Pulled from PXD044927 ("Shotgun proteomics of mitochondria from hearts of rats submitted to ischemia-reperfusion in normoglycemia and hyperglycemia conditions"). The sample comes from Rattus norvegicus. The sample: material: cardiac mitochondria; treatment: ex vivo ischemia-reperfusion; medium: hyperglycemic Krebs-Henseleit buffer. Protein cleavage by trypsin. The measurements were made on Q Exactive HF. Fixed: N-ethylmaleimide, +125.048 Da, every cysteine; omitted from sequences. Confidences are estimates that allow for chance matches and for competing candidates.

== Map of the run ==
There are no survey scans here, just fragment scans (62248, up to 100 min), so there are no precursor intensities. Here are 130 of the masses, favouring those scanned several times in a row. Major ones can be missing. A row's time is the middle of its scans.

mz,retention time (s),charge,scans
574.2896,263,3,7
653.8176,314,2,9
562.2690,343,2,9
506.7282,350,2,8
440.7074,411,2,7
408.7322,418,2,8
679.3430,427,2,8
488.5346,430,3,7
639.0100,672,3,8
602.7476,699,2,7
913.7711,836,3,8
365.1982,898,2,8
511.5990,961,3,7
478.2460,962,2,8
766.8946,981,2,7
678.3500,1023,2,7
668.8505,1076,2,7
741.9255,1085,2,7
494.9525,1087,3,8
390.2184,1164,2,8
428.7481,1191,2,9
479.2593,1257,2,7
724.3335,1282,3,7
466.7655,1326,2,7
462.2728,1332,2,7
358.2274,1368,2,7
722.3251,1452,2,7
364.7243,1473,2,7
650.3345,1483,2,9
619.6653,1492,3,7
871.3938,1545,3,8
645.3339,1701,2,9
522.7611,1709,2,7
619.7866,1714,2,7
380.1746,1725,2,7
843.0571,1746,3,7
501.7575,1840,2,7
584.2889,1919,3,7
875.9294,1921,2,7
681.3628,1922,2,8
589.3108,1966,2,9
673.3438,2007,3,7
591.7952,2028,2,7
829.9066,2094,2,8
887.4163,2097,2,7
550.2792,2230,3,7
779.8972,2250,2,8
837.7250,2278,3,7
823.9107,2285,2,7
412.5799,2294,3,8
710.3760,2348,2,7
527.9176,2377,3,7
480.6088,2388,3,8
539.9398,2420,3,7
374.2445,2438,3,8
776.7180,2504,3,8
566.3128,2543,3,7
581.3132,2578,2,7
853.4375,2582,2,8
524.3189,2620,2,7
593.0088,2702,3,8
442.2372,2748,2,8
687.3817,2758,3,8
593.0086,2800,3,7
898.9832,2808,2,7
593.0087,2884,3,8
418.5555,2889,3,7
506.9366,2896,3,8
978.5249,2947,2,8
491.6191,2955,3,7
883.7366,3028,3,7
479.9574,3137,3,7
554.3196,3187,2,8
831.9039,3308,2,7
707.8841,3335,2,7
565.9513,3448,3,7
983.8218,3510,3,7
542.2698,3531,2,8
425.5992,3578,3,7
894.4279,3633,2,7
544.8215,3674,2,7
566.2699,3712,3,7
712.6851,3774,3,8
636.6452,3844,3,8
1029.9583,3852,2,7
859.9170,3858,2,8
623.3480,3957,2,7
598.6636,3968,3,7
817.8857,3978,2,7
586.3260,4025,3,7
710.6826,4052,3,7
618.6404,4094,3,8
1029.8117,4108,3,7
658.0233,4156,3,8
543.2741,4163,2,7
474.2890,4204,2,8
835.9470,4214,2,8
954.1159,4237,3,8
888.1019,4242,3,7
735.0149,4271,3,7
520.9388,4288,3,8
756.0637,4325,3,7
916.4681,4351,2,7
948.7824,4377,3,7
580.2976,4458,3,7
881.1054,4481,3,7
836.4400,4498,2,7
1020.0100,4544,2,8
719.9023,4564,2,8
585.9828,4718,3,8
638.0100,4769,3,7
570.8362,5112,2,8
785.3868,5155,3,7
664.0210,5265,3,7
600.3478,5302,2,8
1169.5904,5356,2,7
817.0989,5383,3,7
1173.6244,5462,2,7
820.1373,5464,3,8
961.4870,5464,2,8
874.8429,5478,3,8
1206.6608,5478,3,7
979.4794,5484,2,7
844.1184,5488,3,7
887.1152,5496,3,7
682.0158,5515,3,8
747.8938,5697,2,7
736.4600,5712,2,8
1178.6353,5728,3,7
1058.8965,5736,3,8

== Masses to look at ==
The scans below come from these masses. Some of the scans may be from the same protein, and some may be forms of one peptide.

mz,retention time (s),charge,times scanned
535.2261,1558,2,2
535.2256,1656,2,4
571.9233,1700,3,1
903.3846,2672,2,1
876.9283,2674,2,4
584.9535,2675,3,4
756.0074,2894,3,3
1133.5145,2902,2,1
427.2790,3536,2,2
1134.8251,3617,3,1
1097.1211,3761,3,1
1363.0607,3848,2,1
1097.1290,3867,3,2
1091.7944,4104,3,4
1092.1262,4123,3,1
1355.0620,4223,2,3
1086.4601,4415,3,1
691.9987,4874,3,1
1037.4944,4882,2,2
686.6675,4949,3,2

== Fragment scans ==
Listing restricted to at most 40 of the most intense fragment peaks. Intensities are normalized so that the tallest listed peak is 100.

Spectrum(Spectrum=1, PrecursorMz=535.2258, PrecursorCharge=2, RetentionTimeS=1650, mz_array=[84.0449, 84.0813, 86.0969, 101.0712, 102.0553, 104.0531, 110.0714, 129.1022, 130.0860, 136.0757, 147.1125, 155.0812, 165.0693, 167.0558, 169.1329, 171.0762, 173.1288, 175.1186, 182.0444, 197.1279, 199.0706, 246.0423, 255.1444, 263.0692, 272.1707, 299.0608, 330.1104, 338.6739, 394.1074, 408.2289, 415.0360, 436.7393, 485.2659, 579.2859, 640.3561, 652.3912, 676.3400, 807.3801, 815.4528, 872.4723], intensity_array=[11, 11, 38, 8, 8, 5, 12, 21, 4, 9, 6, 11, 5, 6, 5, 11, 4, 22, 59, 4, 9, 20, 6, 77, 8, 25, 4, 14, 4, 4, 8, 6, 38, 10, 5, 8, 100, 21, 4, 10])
Peak annotations: y1 at 175.1186 | y2 at 272.1707 | y5 at 579.2859 | y6 at 676.3400 | y6^2 at 338.6739 | y7 at 807.3801 | b2 at 263.0692 | b3 at 394.1074 | y2-NH3 at 255.1444 | b2-CH4SO at 199.0706 | b3-CH4SO at 330.1104 | int(PG) at 155.0812 | Imm-M at 104.0531 | Imm-Y at 136.0757
Top hit: DM[Oxidation]MPGSYPR
Probability: 0.99

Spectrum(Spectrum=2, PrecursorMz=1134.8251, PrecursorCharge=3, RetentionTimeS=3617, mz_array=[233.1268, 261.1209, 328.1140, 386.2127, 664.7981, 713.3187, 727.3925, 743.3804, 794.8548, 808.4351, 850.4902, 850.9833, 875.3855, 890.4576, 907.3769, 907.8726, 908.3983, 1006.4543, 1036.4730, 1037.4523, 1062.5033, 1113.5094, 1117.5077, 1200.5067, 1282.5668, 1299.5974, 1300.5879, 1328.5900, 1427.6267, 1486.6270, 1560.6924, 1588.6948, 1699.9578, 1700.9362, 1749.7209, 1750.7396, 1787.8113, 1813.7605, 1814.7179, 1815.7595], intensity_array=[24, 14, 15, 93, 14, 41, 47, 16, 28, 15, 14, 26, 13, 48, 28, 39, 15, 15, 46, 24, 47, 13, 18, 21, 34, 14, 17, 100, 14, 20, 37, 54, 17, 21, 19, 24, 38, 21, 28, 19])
Peak annotations: y3 at 386.2127 | y6 at 727.3925 | y7 at 890.4576 | y9 at 1062.5033 | y11 at 1282.5668 | y13 at 1486.6270 | y16 at 1813.7605 | y16^2 at 907.3769 | y18^2 at 1037.4523 | b8 at 1036.4730 | b10 at 1328.5900 | b10^2 at 664.7981 | b11^2 at 713.3187 | b12 at 1588.6948 | b12^2 at 794.8548 | a10 at 1300.5879 | int(PY-CO) at 233.1268 | int(PY) at 261.1209 | int(PDD) at 328.1140 | y16^2 iso1 at 907.8726
Top hit: KYNMRVEDYEPYPDDGM[Oxidation]GYGDYPMLPNR selected as M+1
Probability: 0.90

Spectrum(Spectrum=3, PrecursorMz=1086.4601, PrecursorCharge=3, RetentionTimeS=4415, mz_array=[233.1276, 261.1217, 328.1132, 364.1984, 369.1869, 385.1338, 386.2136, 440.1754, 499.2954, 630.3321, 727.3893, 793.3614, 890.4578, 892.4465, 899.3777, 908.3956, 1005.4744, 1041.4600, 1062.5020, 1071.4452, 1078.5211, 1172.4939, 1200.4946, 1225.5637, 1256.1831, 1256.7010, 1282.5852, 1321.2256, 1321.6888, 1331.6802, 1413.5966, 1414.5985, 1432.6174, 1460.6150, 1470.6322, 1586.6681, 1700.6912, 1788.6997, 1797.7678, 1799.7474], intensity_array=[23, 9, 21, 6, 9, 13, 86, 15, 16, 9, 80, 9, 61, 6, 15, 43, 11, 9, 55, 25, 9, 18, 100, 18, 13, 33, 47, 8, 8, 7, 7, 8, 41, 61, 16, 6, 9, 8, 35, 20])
Peak annotations: y3 at 386.2136 | y4 at 499.2954 | y5 at 630.3321 | y6 at 727.3893 | y6^2 at 364.1984 | y7 at 890.4578 | y8 at 1005.4744 | y9 at 1062.5020 | y10 at 1225.5637 | y11 at 1282.5852 | y13 at 1470.6322 | y15 at 1700.6912 | y16 at 1797.7678 | y16^2 at 899.3777 | b6 at 793.3614 | b7 at 908.3956 | b8 at 1071.4452 | b9 at 1200.4946 | b11 at 1460.6150 | y3-NH3 at 369.1869 | a9 at 1172.4939 | a11 at 1432.6174 | int(PY-CO) at 233.1276 | int(PY) at 261.1217 | int(PDD) at 328.1132 | int(PDDG) at 385.1338
Top hit: YNMRVEDYEPYPDDGMGYGDYPMLPNR
Probability: 0.99

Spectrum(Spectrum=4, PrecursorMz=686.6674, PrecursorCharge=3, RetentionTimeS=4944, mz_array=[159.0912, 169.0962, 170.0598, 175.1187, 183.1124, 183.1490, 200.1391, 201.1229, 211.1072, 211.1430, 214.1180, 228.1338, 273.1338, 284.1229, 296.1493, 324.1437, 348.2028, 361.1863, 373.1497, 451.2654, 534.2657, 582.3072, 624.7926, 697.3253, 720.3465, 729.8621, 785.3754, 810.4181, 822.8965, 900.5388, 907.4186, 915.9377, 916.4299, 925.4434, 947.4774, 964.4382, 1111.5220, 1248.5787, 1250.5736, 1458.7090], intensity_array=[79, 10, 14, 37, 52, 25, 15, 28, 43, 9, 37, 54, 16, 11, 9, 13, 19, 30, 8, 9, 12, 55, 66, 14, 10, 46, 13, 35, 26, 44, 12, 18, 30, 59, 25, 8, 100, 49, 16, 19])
Peak annotations: y1 at 175.1187 | y3 at 451.2654 | y4 at 582.3072 | y7 at 925.4434 | y8 at 1111.5220 | y11 at 1458.7090 | y11^2 at 729.8621 | y13^2 at 822.8965 | y14^2 at 915.9377 | b2 at 228.1338 | b6 at 697.3253 | b7 at 810.4181 | b8 at 947.4774 | b10 at 1248.5787 | b10^2 at 624.7926 | y12-H2O^2 at 785.3754 | y15-NH3^2 at 964.4382 | b2-NH3 at 211.1072 | a2 at 200.1391 | int(PI-CO) at 183.1490 | int(PI) at 211.1430 | int(GEP) at 284.1229 | int(HW-CO) at 296.1493 | int(HW) at 324.1437 | int(PIH) at 348.2028 | int(WGE) at 373.1497 | Imm-W at 159.0912
Top hit: LNWGEPIHWDLDMYIR
Probability: 0.99

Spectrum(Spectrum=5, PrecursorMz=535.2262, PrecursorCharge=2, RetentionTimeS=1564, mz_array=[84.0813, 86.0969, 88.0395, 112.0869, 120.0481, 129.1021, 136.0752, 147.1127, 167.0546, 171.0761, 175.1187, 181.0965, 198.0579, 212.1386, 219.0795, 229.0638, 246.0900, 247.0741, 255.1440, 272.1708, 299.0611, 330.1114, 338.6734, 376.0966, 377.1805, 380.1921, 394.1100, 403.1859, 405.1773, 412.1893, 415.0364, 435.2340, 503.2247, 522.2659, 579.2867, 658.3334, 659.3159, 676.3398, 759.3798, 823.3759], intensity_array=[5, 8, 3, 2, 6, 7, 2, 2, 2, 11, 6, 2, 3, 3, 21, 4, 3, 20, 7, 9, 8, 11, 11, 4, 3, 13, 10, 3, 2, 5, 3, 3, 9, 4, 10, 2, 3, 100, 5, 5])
The same precursor as scan 1. A modification may sit on another residue here, which would move the fragments between the two sites. Shared peaks include that scan's b3, y1, y2, y5, y6 and y6^2.
Peak annotations: y1 at 175.1187 | y2 at 272.1708 | y3 at 435.2340 | y4 at 522.2659 | y5 at 579.2867 | y6 at 676.3398 | y6^2 at 338.6734 | y7 at 823.3759 | y7^2 at 412.1893 | b2 at 247.0741 | b3 at 394.1100 | y2-NH3 at 255.1440 | y6-H2O at 658.3334 | y6-NH3 at 659.3159 | y7-CH4SO at 759.3798 | y7-CH4SO^2 at 380.1921 | y7-H2O^2 at 403.1859 | b2-H2O at 229.0638 | b3-CH4SO at 330.1114 | b3-H2O at 376.0966 | a1 at 88.0395 | a2 at 219.0795 | p-CH4SO^2 at 503.2247 | int(PGSY) at 405.1773 | Imm-R-NH3 at 112.0869 | Imm-Y at 136.0752
Top hit: DMM[Oxidation]PGSYPR
Probability: 0.99

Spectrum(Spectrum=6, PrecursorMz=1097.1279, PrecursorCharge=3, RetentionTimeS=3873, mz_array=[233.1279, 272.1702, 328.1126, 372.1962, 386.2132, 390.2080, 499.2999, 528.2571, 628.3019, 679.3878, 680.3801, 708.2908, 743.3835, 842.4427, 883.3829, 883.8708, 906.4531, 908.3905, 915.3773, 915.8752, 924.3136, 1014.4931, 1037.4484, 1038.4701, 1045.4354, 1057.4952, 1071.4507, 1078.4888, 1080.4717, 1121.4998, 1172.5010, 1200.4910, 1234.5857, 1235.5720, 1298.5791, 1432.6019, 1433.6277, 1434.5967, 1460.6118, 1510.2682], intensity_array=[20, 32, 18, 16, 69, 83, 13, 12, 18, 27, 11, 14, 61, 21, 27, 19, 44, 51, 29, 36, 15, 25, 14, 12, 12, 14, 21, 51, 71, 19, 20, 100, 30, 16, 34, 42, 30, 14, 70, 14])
Compared with scan 3, the neutral mass is about 32.00 Da heavier. Recurring here: that scan's b7, b8, b9, b11, y3 and y4. Moved by the same mass, divided by the ion's charge: scan 3's y16^2 to 915.3773.
Peak annotations: y3 at 386.2132 | y4 at 499.2999 | y6 at 743.3835 | y6^2 at 372.1962 | y7 at 906.4531 | y9 at 1078.4888 | y11 at 1298.5791 | y16^2 at 915.3773 | y18^2 at 1045.4354 | b7 at 908.3905 | b8 at 1071.4507 | b9 at 1200.4910 | b11 at 1460.6118 | y6-CH4SO at 679.3878 | y9-CH4SO at 1014.4931 | y11-CH4SO at 1234.5857 | y24-NH3^2 at 1432.6019 | a9 at 1172.5010 | int(PDD) at 328.1126 | y16^2 iso1 at 915.8752
Top hit: YNMRVEDYEPYPDDGM[Oxidation]GYGDYPM[Oxidation]LPNR
Probability: 0.90

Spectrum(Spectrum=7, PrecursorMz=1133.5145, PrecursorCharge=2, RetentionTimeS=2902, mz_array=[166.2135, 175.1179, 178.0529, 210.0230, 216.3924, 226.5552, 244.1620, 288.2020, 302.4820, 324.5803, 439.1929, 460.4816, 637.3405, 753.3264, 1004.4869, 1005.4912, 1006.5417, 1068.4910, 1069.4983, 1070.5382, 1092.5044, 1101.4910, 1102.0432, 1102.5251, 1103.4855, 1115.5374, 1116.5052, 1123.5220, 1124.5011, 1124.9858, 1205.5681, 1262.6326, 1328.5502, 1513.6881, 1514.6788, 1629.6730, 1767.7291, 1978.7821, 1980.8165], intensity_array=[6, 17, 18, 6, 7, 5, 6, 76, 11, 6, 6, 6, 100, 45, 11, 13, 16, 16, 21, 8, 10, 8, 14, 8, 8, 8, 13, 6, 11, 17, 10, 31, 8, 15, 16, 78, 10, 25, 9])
Peak annotations: y1 at 175.1179 | y2 at 288.2020 | y5 at 637.3405 | y11 at 1513.6881 | b6 at 753.3264 | b10 at 1328.5502 | b12 at 1629.6730 | b15 at 1978.7821 | p-H2O^2 at 1124.5011 | p-NH3^2 at 1124.9858 | y11 iso1 at 1514.6788
Top hit: SQHERDPWYEWDHPDLR
Probability: 0.90

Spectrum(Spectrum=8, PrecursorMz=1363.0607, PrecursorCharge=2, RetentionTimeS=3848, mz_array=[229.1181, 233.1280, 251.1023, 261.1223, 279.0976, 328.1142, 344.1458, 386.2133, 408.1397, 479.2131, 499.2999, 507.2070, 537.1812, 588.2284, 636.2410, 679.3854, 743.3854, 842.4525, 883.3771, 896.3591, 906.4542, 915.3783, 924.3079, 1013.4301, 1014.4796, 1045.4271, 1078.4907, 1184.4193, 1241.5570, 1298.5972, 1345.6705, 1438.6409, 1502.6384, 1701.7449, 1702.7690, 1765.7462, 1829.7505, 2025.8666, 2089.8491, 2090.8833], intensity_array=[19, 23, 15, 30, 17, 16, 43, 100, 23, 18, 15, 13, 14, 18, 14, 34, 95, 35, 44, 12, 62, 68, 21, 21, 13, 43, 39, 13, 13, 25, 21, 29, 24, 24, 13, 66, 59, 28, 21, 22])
Compared with scan 6, this peptide measures about 564.26 Da lighter. Recurring here: that scan's y3, y4, y6, y7, y9, y11, y16^2 and y18^2. Moved by the same mass: that scan's b8 to 507.2070 (b4 here), b9 to 636.2410 (b5 here), b11 to 896.3591 (b7 here).
Peak annotations: y3 at 386.2133 | y4 at 499.2999 | y6 at 743.3854 | y7 at 906.4542 | y9 at 1078.4907 | y10 at 1241.5570 | y11 at 1298.5972 | y13 at 1502.6384 | y16 at 1829.7505 | y16^2 at 915.3783 | y18 at 2089.8491 | y18^2 at 1045.4271 | b2 at 229.1181 | b3 at 344.1458 | b4 at 507.2070 | b5 at 636.2410 | b7 at 896.3591 | y6-CH4SO at 679.3854 | y7-CH4SO at 842.4525 | y13-CH4SO at 1438.6409 | y16-CH4SO at 1765.7462 | y16-CH4SO^2 at 883.3771 | y18-CH4SO at 2025.8666 | y18-CH4SO^2 at 1013.4301 | a4 at 479.2131 | int(PY-CO) at 233.1280 | int(DY-CO) at 251.1023 | int(PY) at 261.1223 | int(DY) at 279.0976 | int(PDD) at 328.1142 | int(EDY) at 408.1397 | int(EDYE) at 537.1812 | int(PYPDD) at 588.2284
Top hit: VEDYEPYPDDGM[Oxidation]GYGDYPM[Oxidation]LPNR
Probability: 0.99

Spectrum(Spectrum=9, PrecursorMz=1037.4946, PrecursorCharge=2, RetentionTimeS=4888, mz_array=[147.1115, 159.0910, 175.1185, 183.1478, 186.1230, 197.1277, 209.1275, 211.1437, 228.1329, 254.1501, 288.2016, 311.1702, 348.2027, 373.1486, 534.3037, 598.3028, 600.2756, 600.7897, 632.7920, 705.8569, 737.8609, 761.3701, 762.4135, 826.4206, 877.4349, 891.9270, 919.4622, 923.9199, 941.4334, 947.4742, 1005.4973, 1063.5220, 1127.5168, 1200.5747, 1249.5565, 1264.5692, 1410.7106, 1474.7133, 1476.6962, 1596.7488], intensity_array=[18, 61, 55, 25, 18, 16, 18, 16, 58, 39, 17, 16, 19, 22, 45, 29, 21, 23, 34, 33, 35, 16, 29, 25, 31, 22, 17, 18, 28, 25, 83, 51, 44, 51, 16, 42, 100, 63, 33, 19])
Against scan 4, the neutral mass is about 15.99 Da heavier. The peaks in common include that scan's b2, b8 and y1. Shifted by that mass, divided by the ion's charge: scan 4's y4 to 598.3028, y7 to 941.4334, y8 to 1127.5168, y11 to 1474.7133, y11^2 to 737.8609.
Peak annotations: y1 at 175.1185 | y2 at 288.2016 | y4 at 598.3028 | y6 at 826.4206 | y7 at 941.4334 | y8 at 1127.5168 | y9 at 1264.5692 | y9^2 at 632.7920 | y11 at 1474.7133 | y11^2 at 737.8609 | y14^2 at 923.9199 | b2 at 228.1329 | b5 at 600.2756 | b8 at 947.4742 | b12 at 1476.6962 | y4-CH4SO at 534.3037 | y6-CH4SO at 762.4135 | y7-CH4SO at 877.4349 | y8-CH4SO at 1063.5220 | y9-CH4SO at 1200.5747 | y9-CH4SO^2 at 600.7897 | y11-CH4SO at 1410.7106 | y11-CH4SO^2 at 705.8569 | y14-CH4SO^2 at 891.9270 | p-CH4SO^2 at 1005.4973 | int(PI-CO) at 183.1478 | int(PI) at 211.1437 | int(PIH) at 348.2027 | int(WGE) at 373.1486 | Imm-W at 159.0910
Top hit: LNWGEPIHWDLDM[Oxidation]YIR
Probability: 0.99

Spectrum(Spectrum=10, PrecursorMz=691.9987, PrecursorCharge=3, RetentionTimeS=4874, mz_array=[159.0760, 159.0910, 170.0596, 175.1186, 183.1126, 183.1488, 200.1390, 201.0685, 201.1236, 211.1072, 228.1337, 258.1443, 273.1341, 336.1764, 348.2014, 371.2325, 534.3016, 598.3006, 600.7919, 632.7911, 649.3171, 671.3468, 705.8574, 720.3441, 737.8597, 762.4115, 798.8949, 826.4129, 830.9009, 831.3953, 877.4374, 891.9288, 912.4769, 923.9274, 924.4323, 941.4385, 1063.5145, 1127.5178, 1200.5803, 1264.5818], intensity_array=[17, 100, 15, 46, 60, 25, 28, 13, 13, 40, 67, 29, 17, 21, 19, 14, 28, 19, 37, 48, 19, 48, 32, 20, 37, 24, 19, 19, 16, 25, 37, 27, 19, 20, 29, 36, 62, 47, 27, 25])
Same neutral mass as scan 9, at another charge and at about the same time. The peaks in common include that scan's y4, y6, y7, y8, y9, y9^2, y11^2 and y14^2.
Peak annotations: y1 at 175.1186 | y4 at 598.3006 | y6 at 826.4129 | y7 at 941.4385 | y8 at 1127.5178 | y9 at 1264.5818 | y9^2 at 632.7911 | y11^2 at 737.8597 | y14^2 at 923.9274 | b2 at 228.1337 | y4-CH4SO at 534.3016 | y6-CH4SO at 762.4115 | y7-CH4SO at 877.4374 | y8-CH4SO at 1063.5145 | y9-CH4SO at 1200.5803 | y9-CH4SO^2 at 600.7919 | y11-CH4SO^2 at 705.8574 | y14-CH4SO^2 at 891.9288 | b2-NH3 at 211.1072 | a2 at 200.1390 | int(PIH) at 348.2014 | Imm-W at 159.0910 | y14^2 iso1 at 924.4323
Top hit: LNWGEPIHWDLDM[Oxidation]YIR
Probability: 0.99

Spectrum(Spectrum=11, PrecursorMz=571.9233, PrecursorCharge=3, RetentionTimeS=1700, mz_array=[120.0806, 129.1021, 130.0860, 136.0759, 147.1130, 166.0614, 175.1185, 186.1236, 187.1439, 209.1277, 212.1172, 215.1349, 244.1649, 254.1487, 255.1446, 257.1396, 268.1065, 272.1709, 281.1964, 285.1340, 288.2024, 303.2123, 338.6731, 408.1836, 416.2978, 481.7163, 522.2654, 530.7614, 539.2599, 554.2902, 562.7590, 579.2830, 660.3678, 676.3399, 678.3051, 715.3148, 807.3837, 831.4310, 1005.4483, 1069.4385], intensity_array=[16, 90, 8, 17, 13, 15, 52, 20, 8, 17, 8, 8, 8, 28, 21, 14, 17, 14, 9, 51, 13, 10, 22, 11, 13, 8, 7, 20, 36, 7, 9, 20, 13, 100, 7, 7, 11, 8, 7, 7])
Against scan 5, this peptide measures about 644.31 Da heavier. Recurring here: scan 5's y1, y2, y4, y5, y6 and y6^2.
Peak annotations: y1 at 175.1185 | y2 at 272.1709 | y4 at 522.2654 | y5 at 579.2830 | y6 at 676.3399 | y6^2 at 338.6731 | y7 at 807.3837 | y9 at 1069.4385 | y12^2 at 715.3148 | b2 at 285.1340 | y2-NH3 at 255.1446 | y9-CH4SO at 1005.4483 | a2 at 257.1396 | Imm-F at 120.0806 | Imm-Y at 136.0759
Top hit: FHMTKDM[Oxidation]MPGSYPR
Probability: 0.85
Close rivals: FHMTKDMM[Oxidation]PGSYPR [0.10]

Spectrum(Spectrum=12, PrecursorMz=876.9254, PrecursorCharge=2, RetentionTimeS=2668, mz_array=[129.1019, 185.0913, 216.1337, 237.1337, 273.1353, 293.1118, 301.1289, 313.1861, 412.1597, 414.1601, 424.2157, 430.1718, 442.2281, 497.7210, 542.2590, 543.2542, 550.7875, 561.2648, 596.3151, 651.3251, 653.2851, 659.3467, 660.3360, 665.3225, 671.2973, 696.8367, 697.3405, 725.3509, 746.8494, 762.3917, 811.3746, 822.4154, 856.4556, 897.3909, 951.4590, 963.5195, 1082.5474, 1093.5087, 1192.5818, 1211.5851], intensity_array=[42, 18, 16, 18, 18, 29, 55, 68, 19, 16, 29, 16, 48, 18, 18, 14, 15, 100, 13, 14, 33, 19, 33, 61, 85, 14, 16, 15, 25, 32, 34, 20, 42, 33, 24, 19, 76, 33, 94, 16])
Peak annotations: y4 at 561.2648 | y5 at 660.3360 | y7 at 856.4556 | y9 at 1082.5474 | y10 at 1211.5851 | y13^2 at 762.3917 | b5 at 414.1601 | b6 at 542.2590 | b7 at 671.2973 | b9 at 897.3909 | b10^2 at 497.7210 | b11 at 1093.5087 | b12 at 1192.5818 | b13^2 at 665.3225 | b14^2 at 746.8494 | b15^2 at 811.3746 | y4-H2O at 543.2542 | b7-H2O at 653.2851 | int(PS) at 185.0913 | int(SK) at 216.1337 | int(VH) at 237.1337 | int(HY-CO) at 273.1353 | int(YE) at 293.1118 | int(HY) at 301.1289 | int(PSK) at 313.1861 | int(HYE-H2O) at 412.1597 | int(HYE) at 430.1718 | int(PSKE) at 442.2281 | int(PVVHY) at 596.3151 | int(PEPVVH) at 659.3467
Top hit: GGDPSKEPEPVVHYEI
Probability: 0.99

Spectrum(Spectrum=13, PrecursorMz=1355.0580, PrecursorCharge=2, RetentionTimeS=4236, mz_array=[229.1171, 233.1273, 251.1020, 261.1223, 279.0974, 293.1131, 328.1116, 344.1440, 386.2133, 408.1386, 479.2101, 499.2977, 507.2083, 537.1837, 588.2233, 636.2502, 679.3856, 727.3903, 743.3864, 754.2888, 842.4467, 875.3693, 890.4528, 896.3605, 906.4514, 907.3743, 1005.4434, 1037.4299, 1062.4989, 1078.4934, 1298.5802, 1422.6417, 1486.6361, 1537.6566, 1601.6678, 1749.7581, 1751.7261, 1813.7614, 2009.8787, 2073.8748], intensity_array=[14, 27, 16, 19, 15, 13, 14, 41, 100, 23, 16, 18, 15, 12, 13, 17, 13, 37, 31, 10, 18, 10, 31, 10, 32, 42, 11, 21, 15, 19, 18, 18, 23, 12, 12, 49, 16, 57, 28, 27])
Compared with scan 8, this peptide measures about 16.01 Da lighter. Shared peaks include that scan's b5, b7, y3, y4, y6, y7, y9 and y11. Shifted by that mass, divided by the ion's charge: that scan's y13 to 1486.6361, y16 to 1813.7614, y16^2 to 907.3743, y18 to 2073.8748, y18^2 to 1037.4299.
Peak annotations: y3 at 386.2133 | y4 at 499.2977 | y6 at 743.3864 | y7 at 906.4514 | y9 at 1078.4934 | y11 at 1298.5802 | y13 at 1486.6361 | y14 at 1601.6678 | y16 at 1813.7614 | y16^2 at 907.3743 | y18 at 2073.8748 | y18^2 at 1037.4299 | b2 at 229.1171 | b3 at 344.1440 | b4 at 507.2083 | b5 at 636.2502 | b7 at 896.3605 | y6-CH4SO at 679.3856 | y7-CH4SO at 842.4467 | y13-CH4SO at 1422.6417 | y16-CH4SO at 1749.7581 | a4 at 479.2101 | int(PY-CO) at 233.1273 | int(DY-CO) at 251.1020 | int(PY) at 261.1223 | int(DY) at 279.0974 | int(YE) at 293.1131 | int(PDD) at 328.1116 | int(EDY) at 408.1386 | int(EDYE) at 537.1837
Top hit: VEDYEPYPDDGMGYGDYPM[Oxidation]LPNR
Probability: 0.80
Close rivals: VEDYEPYPDDGM[Oxidation]GYGDYPMLPNR [0.20]

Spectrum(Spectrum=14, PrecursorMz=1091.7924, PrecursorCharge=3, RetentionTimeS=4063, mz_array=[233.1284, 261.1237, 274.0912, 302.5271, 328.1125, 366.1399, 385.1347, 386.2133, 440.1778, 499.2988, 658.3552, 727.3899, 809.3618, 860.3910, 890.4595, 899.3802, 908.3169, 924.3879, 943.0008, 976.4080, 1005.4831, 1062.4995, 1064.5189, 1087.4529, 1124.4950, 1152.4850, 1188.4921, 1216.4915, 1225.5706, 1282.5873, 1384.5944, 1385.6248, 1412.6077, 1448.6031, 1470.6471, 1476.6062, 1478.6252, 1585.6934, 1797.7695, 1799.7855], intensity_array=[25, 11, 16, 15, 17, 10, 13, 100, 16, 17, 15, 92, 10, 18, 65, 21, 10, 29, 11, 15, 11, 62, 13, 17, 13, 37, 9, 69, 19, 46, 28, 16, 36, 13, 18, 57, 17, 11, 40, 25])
Against scan 6, this peptide measures about 16.01 Da lighter. The peaks in common include scan 6's y3 and y4. Moved by the same mass: scan 6's y6 to 727.3899, y7 to 890.4595, y9 to 1062.4995, y11 to 1282.5873.
Peak annotations: y3 at 386.2133 | y4 at 499.2988 | y6 at 727.3899 | y7 at 890.4595 | y8 at 1005.4831 | y9 at 1062.4995 | y10 at 1225.5706 | y11 at 1282.5873 | y13 at 1470.6471 | y14 at 1585.6934 | y16 at 1797.7695 | y16^2 at 899.3802 | b6 at 809.3618 | b7 at 924.3879 | b8 at 1087.4529 | b9 at 1216.4915 | b11 at 1476.6062 | b7-CH4SO at 860.3910 | b11-CH4SO at 1412.6077 | a9 at 1188.4921 | int(PY-CO) at 233.1284 | int(PY) at 261.1237 | int(PDD) at 328.1125 | int(PDDG) at 385.1347
Top hit: YNM[Oxidation]RVEDYEPYPDDGMGYGDYPMLPNR
Probability: 0.99

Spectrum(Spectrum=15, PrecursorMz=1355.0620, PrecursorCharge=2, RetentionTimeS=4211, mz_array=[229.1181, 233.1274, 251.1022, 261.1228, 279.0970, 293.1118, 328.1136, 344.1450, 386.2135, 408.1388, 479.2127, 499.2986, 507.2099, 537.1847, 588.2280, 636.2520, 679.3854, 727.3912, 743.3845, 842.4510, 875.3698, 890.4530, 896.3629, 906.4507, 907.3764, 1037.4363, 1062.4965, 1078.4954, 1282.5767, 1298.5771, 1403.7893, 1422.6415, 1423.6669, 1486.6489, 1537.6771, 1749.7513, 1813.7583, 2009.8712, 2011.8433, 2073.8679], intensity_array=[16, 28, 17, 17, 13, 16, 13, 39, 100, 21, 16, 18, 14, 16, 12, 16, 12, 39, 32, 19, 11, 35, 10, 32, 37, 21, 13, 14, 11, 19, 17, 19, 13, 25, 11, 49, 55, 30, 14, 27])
Compared with scan 8, the neutral mass is about 16.00 Da lighter. Recurring here: scan 8's b2, b3, b4, b5, b7, y3 and y4. Moved by the same mass: that scan's y6 to 727.3912, y7 to 890.4530, y9 to 1062.4965, y11 to 1282.5767, y13 to 1486.6489.
Peak annotations: y3 at 386.2135 | y4 at 499.2986 | y6 at 727.3912 | y7 at 890.4530 | y9 at 1062.4965 | y11 at 1282.5767 | y13 at 1486.6489 | y16 at 1813.7583 | y16^2 at 907.3764 | y18 at 2073.8679 | y18^2 at 1037.4363 | b2 at 229.1181 | b3 at 344.1450 | b4 at 507.2099 | b5 at 636.2520 | b7 at 896.3629 | y13-CH4SO at 1422.6415 | y14-CH4SO at 1537.6771 | y16-CH4SO at 1749.7513 | y18-CH4SO at 2009.8712 | a4 at 479.2127 | int(PY-CO) at 233.1274 | int(DY-CO) at 251.1022 | int(PY) at 261.1228 | int(DY) at 279.0970 | int(YE) at 293.1118 | int(PDD) at 328.1136 | int(EDY) at 408.1388 | int(EDYE) at 537.1847 | int(PYPDD) at 588.2280
Top hit: VEDYEPYPDDGM[Oxidation]GYGDYPMLPNR
Probability: 0.80
Close rivals: VEDYEPYPDDGMGYGDYPM[Oxidation]LPNR [0.20]

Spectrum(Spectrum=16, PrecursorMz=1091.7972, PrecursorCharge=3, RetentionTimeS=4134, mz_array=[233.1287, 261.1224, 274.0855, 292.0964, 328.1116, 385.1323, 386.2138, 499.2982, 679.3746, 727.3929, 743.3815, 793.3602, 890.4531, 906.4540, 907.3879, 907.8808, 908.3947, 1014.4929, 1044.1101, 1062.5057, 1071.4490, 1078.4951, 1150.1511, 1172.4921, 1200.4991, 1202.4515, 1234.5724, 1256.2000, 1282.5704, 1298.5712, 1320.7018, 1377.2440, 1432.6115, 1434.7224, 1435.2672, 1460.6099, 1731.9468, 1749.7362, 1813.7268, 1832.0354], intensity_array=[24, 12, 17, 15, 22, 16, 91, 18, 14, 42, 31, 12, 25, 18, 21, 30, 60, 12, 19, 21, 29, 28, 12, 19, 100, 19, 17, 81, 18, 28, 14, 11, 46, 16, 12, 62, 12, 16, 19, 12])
Same precursor as scan 14. A modification may sit on another residue here, which would move the fragments between the two sites. The peaks in common include scan 14's y3, y4, y6, y7, y9 and y11.
Peak annotations: y3 at 386.2138 | y4 at 499.2982 | y6 at 727.3929 | y7 at 890.4531 | y9 at 1062.5057 | y11 at 1282.5704 | y16 at 1813.7268 | y16^2 at 907.3879 | b6 at 793.3602 | b7 at 908.3947 | b8 at 1071.4490 | b9 at 1200.4991 | b11 at 1460.6099 | a11 at 1432.6115 | int(PY-CO) at 233.1287 | int(PY) at 261.1224 | int(PDD) at 328.1116 | int(PDDG) at 385.1323
Top hit: YNMRVEDYEPYPDDGM[Oxidation]GYGDYPMLPNR
Probability: 0.70
Close rivals: YNMRVEDYEPYPDDGMGYGDYPM[Oxidation]LPNR [0.20]

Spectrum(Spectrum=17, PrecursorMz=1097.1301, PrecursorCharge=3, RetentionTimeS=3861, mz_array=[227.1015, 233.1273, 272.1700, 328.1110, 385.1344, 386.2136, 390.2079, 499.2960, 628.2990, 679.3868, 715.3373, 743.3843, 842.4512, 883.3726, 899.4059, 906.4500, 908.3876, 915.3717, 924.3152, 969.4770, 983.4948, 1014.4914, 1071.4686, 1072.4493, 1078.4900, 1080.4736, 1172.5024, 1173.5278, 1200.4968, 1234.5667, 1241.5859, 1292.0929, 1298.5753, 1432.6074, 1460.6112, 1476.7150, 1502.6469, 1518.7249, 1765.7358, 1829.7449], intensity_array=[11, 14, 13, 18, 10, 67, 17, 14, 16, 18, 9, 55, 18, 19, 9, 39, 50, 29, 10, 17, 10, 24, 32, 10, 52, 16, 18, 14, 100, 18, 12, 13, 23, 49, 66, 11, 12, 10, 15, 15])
The same precursor as scan 6 and at about the same time. The peaks in common include that scan's b11, y3, y4, y6, y7, y9, y11 and y16^2.
Peak annotations: y3 at 386.2136 | y4 at 499.2960 | y6 at 743.3843 | y7 at 906.4500 | y9 at 1078.4900 | y11 at 1298.5753 | y13 at 1502.6469 | y16 at 1829.7449 | y16^2 at 915.3717 | b7 at 908.3876 | b8 at 1071.4686 | b9 at 1200.4968 | b11 at 1460.6112 | y6-CH4SO at 679.3868 | y7-CH4SO at 842.4512 | y9-CH4SO at 1014.4914 | y16-CH4SO at 1765.7358 | y16-CH4SO^2 at 883.3726 | y24-NH3^2 at 1432.6074 | a9 at 1172.5024 | int(EP) at 227.1015 | int(PDD) at 328.1110 | int(PDDG) at 385.1344
Top hit: YNMRVEDYEPYPDDGM[Oxidation]GYGDYPM[Oxidation]LPNR
Probability: 0.90

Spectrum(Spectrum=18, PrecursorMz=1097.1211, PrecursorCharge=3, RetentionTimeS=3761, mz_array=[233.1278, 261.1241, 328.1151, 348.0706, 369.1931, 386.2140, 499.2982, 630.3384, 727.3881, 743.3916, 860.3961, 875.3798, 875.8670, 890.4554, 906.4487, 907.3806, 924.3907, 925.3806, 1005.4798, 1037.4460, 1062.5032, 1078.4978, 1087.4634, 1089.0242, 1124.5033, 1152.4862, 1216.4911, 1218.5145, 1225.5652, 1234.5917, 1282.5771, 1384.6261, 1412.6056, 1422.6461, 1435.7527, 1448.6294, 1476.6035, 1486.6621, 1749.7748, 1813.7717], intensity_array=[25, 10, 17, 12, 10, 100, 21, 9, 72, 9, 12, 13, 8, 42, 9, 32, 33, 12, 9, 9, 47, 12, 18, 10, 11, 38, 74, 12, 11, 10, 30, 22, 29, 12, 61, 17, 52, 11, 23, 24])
Against scan 14, this peptide measures about 15.99 Da heavier. The peaks in common include scan 14's y3, y4, y6, y7, y8, y9, y10 and y11. Moved by the same mass, divided by the ion's charge: that scan's y13 to 1486.6621, y16 to 1813.7717, y16^2 to 907.3806.
Peak annotations: y3 at 386.2140 | y4 at 499.2982 | y5 at 630.3384 | y6 at 727.3881 | y7 at 890.4554 | y8 at 1005.4798 | y9 at 1062.5032 | y10 at 1225.5652 | y11 at 1282.5771 | y13 at 1486.6621 | y16 at 1813.7717 | y16^2 at 907.3806 | y18^2 at 1037.4460 | b7 at 924.3907 | b8 at 1087.4634 | b9 at 1216.4911 | b11 at 1476.6035 | y3-NH3 at 369.1931 | y12-NH3 at 1412.6056 | y13-CH4SO at 1422.6461 | y16-CH4SO^2 at 875.3798 | int(PY-CO) at 233.1278 | int(PY) at 261.1241 | int(PDD) at 328.1151
Top hit: YNM[Oxidation]RVEDYEPYPDDGM[Oxidation]GYGDYPMLPNR
Probability: 0.99

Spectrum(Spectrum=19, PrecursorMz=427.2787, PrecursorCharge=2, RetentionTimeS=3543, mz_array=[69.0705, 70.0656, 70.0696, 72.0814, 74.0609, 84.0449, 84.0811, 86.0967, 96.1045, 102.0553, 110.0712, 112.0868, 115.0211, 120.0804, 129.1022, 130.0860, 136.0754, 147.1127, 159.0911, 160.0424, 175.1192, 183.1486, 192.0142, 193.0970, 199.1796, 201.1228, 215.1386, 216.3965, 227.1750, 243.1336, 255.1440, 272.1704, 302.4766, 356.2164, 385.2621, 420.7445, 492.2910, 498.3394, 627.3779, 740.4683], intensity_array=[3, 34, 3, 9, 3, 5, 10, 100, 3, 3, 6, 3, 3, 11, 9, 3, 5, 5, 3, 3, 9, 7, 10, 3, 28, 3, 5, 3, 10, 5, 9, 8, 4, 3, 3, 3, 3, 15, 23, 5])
Peak annotations: y1 at 175.1192 | y2 at 272.1704 | y3 at 385.2621 | y4 at 498.3394 | y5 at 627.3779 | y6 at 740.4683 | b2 at 227.1750 | b3 at 356.2164 | y2-NH3 at 255.1440 | a2 at 199.1796 | int(LE-CO) at 215.1386 | int(LE) at 243.1336 | Imm-P at 70.0656 | Imm-E-H2O at 84.0449 | Imm-L/I at 86.0967 | Imm-E at 102.0553 | Imm-R-NH3 at 112.0868
Top hit: ILELIPR
Probability: 0.95

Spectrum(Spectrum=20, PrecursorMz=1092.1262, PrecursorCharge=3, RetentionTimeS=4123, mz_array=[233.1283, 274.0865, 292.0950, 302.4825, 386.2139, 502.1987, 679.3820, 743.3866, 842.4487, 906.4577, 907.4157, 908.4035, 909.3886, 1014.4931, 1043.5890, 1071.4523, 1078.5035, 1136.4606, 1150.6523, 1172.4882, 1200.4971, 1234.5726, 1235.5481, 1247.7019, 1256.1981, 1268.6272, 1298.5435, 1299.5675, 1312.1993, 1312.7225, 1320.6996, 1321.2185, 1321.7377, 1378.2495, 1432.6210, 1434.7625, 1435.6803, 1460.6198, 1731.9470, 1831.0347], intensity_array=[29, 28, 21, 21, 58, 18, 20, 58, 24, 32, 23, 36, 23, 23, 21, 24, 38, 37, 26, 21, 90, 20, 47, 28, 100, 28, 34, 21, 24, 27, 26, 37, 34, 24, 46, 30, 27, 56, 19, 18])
Peak annotations: y3 at 386.2139 | y6 at 743.3866 | y7 at 906.4577 | y9 at 1078.5035 | b7 at 908.4035 | b8 at 1071.4523 | b9 at 1200.4971 | b11 at 1460.6198 | y7-CH4SO at 842.4487 | a11 at 1432.6210
Top hit: YNMRVEDYEPYPDDGMGYGDYPM[Oxidation]LPNR selected as M+1
Probability: 0.90

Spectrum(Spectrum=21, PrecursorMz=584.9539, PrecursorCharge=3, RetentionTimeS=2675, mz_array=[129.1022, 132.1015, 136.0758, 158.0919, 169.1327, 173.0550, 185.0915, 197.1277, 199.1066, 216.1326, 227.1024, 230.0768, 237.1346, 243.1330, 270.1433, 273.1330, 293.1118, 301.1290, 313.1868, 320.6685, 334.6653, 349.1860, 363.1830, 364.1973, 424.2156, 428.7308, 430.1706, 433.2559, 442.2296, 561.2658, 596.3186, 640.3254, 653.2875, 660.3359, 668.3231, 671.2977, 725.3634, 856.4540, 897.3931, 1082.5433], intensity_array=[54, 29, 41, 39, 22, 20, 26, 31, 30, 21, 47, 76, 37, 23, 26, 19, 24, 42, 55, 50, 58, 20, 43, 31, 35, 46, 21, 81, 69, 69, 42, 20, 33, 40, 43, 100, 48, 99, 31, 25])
The same neutral mass as scan 12, at another charge and at about the same time. The peaks in common include scan 12's b7, b9, y4, y5, y7 and y9.
Peak annotations: y1 at 132.1015 | y4 at 561.2658 | y5 at 660.3359 | y7 at 856.4540 | y7^2 at 428.7308 | y9 at 1082.5433 | b3 at 230.0768 | b7 at 671.2977 | b9 at 897.3931 | y2-H2O at 243.1330 | b7-H2O at 653.2875 | int(PSK) at 313.1868 | int(HYE) at 430.1706 | int(PVVH) at 433.2559 | int(PSKE) at 442.2296 | int(PVVHY) at 596.3186 | int(PSKEPE) at 668.3231 | int(PVVHYE) at 725.3634 | Imm-Y at 136.0758
Top hit: GGDPSKEPEPVVHYEI
Probability: 0.90

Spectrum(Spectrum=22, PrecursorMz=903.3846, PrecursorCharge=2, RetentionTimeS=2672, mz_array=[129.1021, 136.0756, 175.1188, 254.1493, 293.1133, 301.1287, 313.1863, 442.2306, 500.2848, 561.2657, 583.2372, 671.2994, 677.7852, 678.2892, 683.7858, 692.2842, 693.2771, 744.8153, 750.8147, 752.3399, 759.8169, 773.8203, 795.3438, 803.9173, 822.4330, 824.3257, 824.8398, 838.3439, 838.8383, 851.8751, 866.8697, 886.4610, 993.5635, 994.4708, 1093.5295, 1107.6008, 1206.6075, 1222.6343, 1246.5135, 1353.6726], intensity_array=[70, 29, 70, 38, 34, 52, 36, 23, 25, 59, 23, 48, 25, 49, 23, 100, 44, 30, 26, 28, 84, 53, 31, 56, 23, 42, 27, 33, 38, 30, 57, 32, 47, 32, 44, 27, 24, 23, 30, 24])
Peak annotations: y4 at 561.2657 | b7 at 671.2994 | y10-H2O at 1246.5135 | Imm-Y at 136.0756
Top hit: GGDPSKEPEPVVHYEI plus an iron(III) ion in place of three protons (+52.911 Da), site not determined
Probability: 0.40

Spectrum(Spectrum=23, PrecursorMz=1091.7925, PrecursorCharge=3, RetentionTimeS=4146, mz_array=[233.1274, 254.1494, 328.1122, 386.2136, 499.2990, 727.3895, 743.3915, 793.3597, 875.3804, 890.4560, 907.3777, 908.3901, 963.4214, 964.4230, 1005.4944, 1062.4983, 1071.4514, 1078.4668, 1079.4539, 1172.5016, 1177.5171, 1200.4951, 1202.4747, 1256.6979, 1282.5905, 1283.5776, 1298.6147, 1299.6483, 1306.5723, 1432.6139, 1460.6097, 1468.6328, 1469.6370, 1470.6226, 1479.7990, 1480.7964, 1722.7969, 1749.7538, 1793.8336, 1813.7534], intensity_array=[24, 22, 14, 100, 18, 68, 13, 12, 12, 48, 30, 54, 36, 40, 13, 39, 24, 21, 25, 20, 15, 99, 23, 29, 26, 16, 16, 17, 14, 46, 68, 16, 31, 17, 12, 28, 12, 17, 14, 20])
Same precursor as scan 14. A modification may sit on another residue here, which would move the fragments between the two sites. The peaks in common include scan 14's y3, y4, y6, y7, y9 and y11.
Peak annotations: y3 at 386.2136 | y4 at 499.2990 | y6 at 727.3895 | y7 at 890.4560 | y9 at 1062.4983 | y11 at 1282.5905 | y16 at 1813.7534 | y16^2 at 907.3777 | b6 at 793.3597 | b7 at 908.3901 | b8 at 1071.4514 | b9 at 1200.4951 | b11 at 1460.6097 | y13-H2O at 1468.6328 | y16-CH4SO at 1749.7538 | y16-CH4SO^2 at 875.3804 | a9 at 1172.5016 | a11 at 1432.6139 | int(PDD) at 328.1122
Top hit: YNMRVEDYEPYPDDGM[Oxidation]GYGDYPMLPNR
Probability: 0.90

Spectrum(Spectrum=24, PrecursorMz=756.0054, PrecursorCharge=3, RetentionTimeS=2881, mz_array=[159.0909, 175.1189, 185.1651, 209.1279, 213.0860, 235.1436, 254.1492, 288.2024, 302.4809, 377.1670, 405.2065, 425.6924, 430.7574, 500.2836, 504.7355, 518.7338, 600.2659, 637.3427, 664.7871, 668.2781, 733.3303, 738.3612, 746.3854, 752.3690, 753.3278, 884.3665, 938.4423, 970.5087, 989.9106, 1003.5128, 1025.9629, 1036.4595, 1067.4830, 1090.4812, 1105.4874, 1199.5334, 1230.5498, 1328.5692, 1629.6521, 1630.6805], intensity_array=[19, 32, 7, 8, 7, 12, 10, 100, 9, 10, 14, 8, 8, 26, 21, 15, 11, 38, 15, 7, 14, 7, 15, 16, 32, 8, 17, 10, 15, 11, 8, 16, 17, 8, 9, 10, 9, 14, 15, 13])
Same neutral mass as scan 7, at another charge and at about the same time. Recurring here: that scan's b6, b10, y1, y2 and y5.
Peak annotations: y1 at 175.1189 | y2 at 288.2024 | y4 at 500.2836 | y5 at 637.3427 | y6 at 752.3690 | y7 at 938.4423 | y8 at 1067.4830 | y9 at 1230.5498 | y15^2 at 1025.9629 | b6 at 753.3278 | b6^2 at 377.1670 | b7^2 at 425.6924 | b8 at 1036.4595 | b8^2 at 518.7338 | b9 at 1199.5334 | b9^2 at 600.2659 | b10 at 1328.5692 | b10^2 at 664.7871 | b15^2 at 989.9106 | int(DP) at 213.0860 | Imm-W at 159.0909
Top hit: SQHERDPWYEWDHPDLR
Probability: 0.99

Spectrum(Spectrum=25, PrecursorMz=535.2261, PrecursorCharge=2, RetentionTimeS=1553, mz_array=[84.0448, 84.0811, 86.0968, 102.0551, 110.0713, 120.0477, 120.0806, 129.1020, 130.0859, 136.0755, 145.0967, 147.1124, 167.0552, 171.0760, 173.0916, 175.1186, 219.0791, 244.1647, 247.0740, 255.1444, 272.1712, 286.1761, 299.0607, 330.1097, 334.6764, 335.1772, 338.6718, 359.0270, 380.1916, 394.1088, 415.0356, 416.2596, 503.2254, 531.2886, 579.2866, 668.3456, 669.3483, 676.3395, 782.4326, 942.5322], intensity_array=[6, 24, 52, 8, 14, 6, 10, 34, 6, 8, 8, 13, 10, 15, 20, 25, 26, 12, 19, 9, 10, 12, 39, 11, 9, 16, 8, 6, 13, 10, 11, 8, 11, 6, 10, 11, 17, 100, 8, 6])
Same precursor as scan 5 and at about the same time. Shared peaks include scan 5's b2, b3, y1, y2, y5, y6 and y6^2.
Peak annotations: y1 at 175.1186 | y2 at 272.1712 | y5 at 579.2866 | y6 at 676.3395 | y6^2 at 338.6718 | b2 at 247.0740 | b3 at 394.1088 | y2-NH3 at 255.1444 | b3-CH4SO at 330.1097 | a2 at 219.0791 | p-CH4SO^2 at 503.2254 | Imm-Y at 136.0755
Top hit: DMM[Oxidation]PGSYPR
Probability: 0.98

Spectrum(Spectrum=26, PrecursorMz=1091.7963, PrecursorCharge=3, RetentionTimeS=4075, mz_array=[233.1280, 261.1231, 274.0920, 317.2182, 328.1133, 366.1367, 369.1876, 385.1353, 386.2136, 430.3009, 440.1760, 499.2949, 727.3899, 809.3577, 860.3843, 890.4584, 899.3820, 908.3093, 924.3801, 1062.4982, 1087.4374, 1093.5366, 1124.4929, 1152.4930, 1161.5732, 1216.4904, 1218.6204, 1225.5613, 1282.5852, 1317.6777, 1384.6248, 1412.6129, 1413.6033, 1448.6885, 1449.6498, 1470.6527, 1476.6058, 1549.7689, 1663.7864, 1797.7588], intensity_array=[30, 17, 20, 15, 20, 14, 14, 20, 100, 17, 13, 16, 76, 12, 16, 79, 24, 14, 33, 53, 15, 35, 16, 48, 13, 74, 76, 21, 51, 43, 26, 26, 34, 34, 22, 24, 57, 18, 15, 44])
The same precursor as scan 23. A modification may sit on another residue here, which would move the fragments between the two sites. Recurring here: that scan's y3, y4, y6, y7, y9 and y11.
Peak annotations: y3 at 386.2136 | y4 at 499.2949 | y6 at 727.3899 | y7 at 890.4584 | y9 at 1062.4982 | y10 at 1225.5613 | y11 at 1282.5852 | y12 at 1413.6033 | y13 at 1470.6527 | y16 at 1797.7588 | y16^2 at 899.3820 | b6 at 809.3577 | b7 at 924.3801 | b8 at 1087.4374 | b9 at 1216.4904 | b11 at 1476.6058 | y3-NH3 at 369.1876 | b7-CH4SO at 860.3843 | b9-CH4SO at 1152.4930 | b11-CH4SO at 1412.6129 | int(PY-CO) at 233.1280 | int(PY) at 261.1231 | int(PDD) at 328.1133 | int(PDDG) at 385.1353
Top hit: YNM[Oxidation]RVEDYEPYPDDGMGYGDYPMLPNR
Probability: 0.99

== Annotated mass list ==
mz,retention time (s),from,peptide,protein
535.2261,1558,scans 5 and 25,DMM[Oxidation]PGSYPR,Ndufb8
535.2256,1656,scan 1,DM[Oxidation]MPGSYPR,Ndufb8
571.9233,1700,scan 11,FHMTKDM[Oxidation]MPGSYPR (site uncertain),Ndufb8
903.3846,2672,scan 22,GGDPSKEPEPVVHYEI + an iron(III) ion in place of three protons (+52.911 Da) (site open) (only a guess),"Ndufb8, if the peptide is right"
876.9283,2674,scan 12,GGDPSKEPEPVVHYEI,Ndufb8
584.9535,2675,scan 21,GGDPSKEPEPVVHYEI,Ndufb8
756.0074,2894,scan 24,SQHERDPWYEWDHPDLR,Ndufb8
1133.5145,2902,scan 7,SQHERDPWYEWDHPDLR,Ndufb8
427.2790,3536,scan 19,ILELIPR,Tom1
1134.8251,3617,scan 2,KYNMRVEDYEPYPDDGM[Oxidation]GYGDYPMLPNR selected as M+1,Ndufb8
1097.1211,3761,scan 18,YNM[Oxidation]RVEDYEPYPDDGM[Oxidation]GYGDYPMLPNR,Ndufb8
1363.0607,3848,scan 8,VEDYEPYPDDGM[Oxidation]GYGDYPM[Oxidation]LPNR,Ndufb8
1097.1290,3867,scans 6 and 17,YNMRVEDYEPYPDDGM[Oxidation]GYGDYPM[Oxidation]LPNR,Ndufb8
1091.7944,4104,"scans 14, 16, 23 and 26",YNM[Oxidation]RVEDYEPYPDDGMGYGDYPMLPNR,Ndufb8
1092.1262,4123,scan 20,YNMRVEDYEPYPDDGMGYGDYPM[Oxidation]LPNR selected as M+1,Ndufb8
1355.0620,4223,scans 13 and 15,VEDYEPYPDDGM[Oxidation]GYGDYPMLPNR (site uncertain),Ndufb8
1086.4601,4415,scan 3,YNMRVEDYEPYPDDGMGYGDYPMLPNR,Ndufb8
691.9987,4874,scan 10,LNWGEPIHWDLDM[Oxidation]YIR,Ndufb8
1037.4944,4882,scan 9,LNWGEPIHWDLDM[Oxidation]YIR,Ndufb8
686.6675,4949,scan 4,LNWGEPIHWDLDMYIR,Ndufb8

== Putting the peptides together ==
- Scans 1, 2, 3, 4, 5, 6, 7, 8, 9, 10, 11, 12, 13, 14, 15, 16, 17, 18, 20, 21, 23, 24, 25 and 26: 8 peptides of NADH dehydrogenase [ubiquinone] 1 beta subcomplex subunit 8, mitochondrial (Ndufb8, B2RYS8). These scans cover residues 30-43, 54-114 and 171-186 of its 186 residues. Scan 22 may belong here too.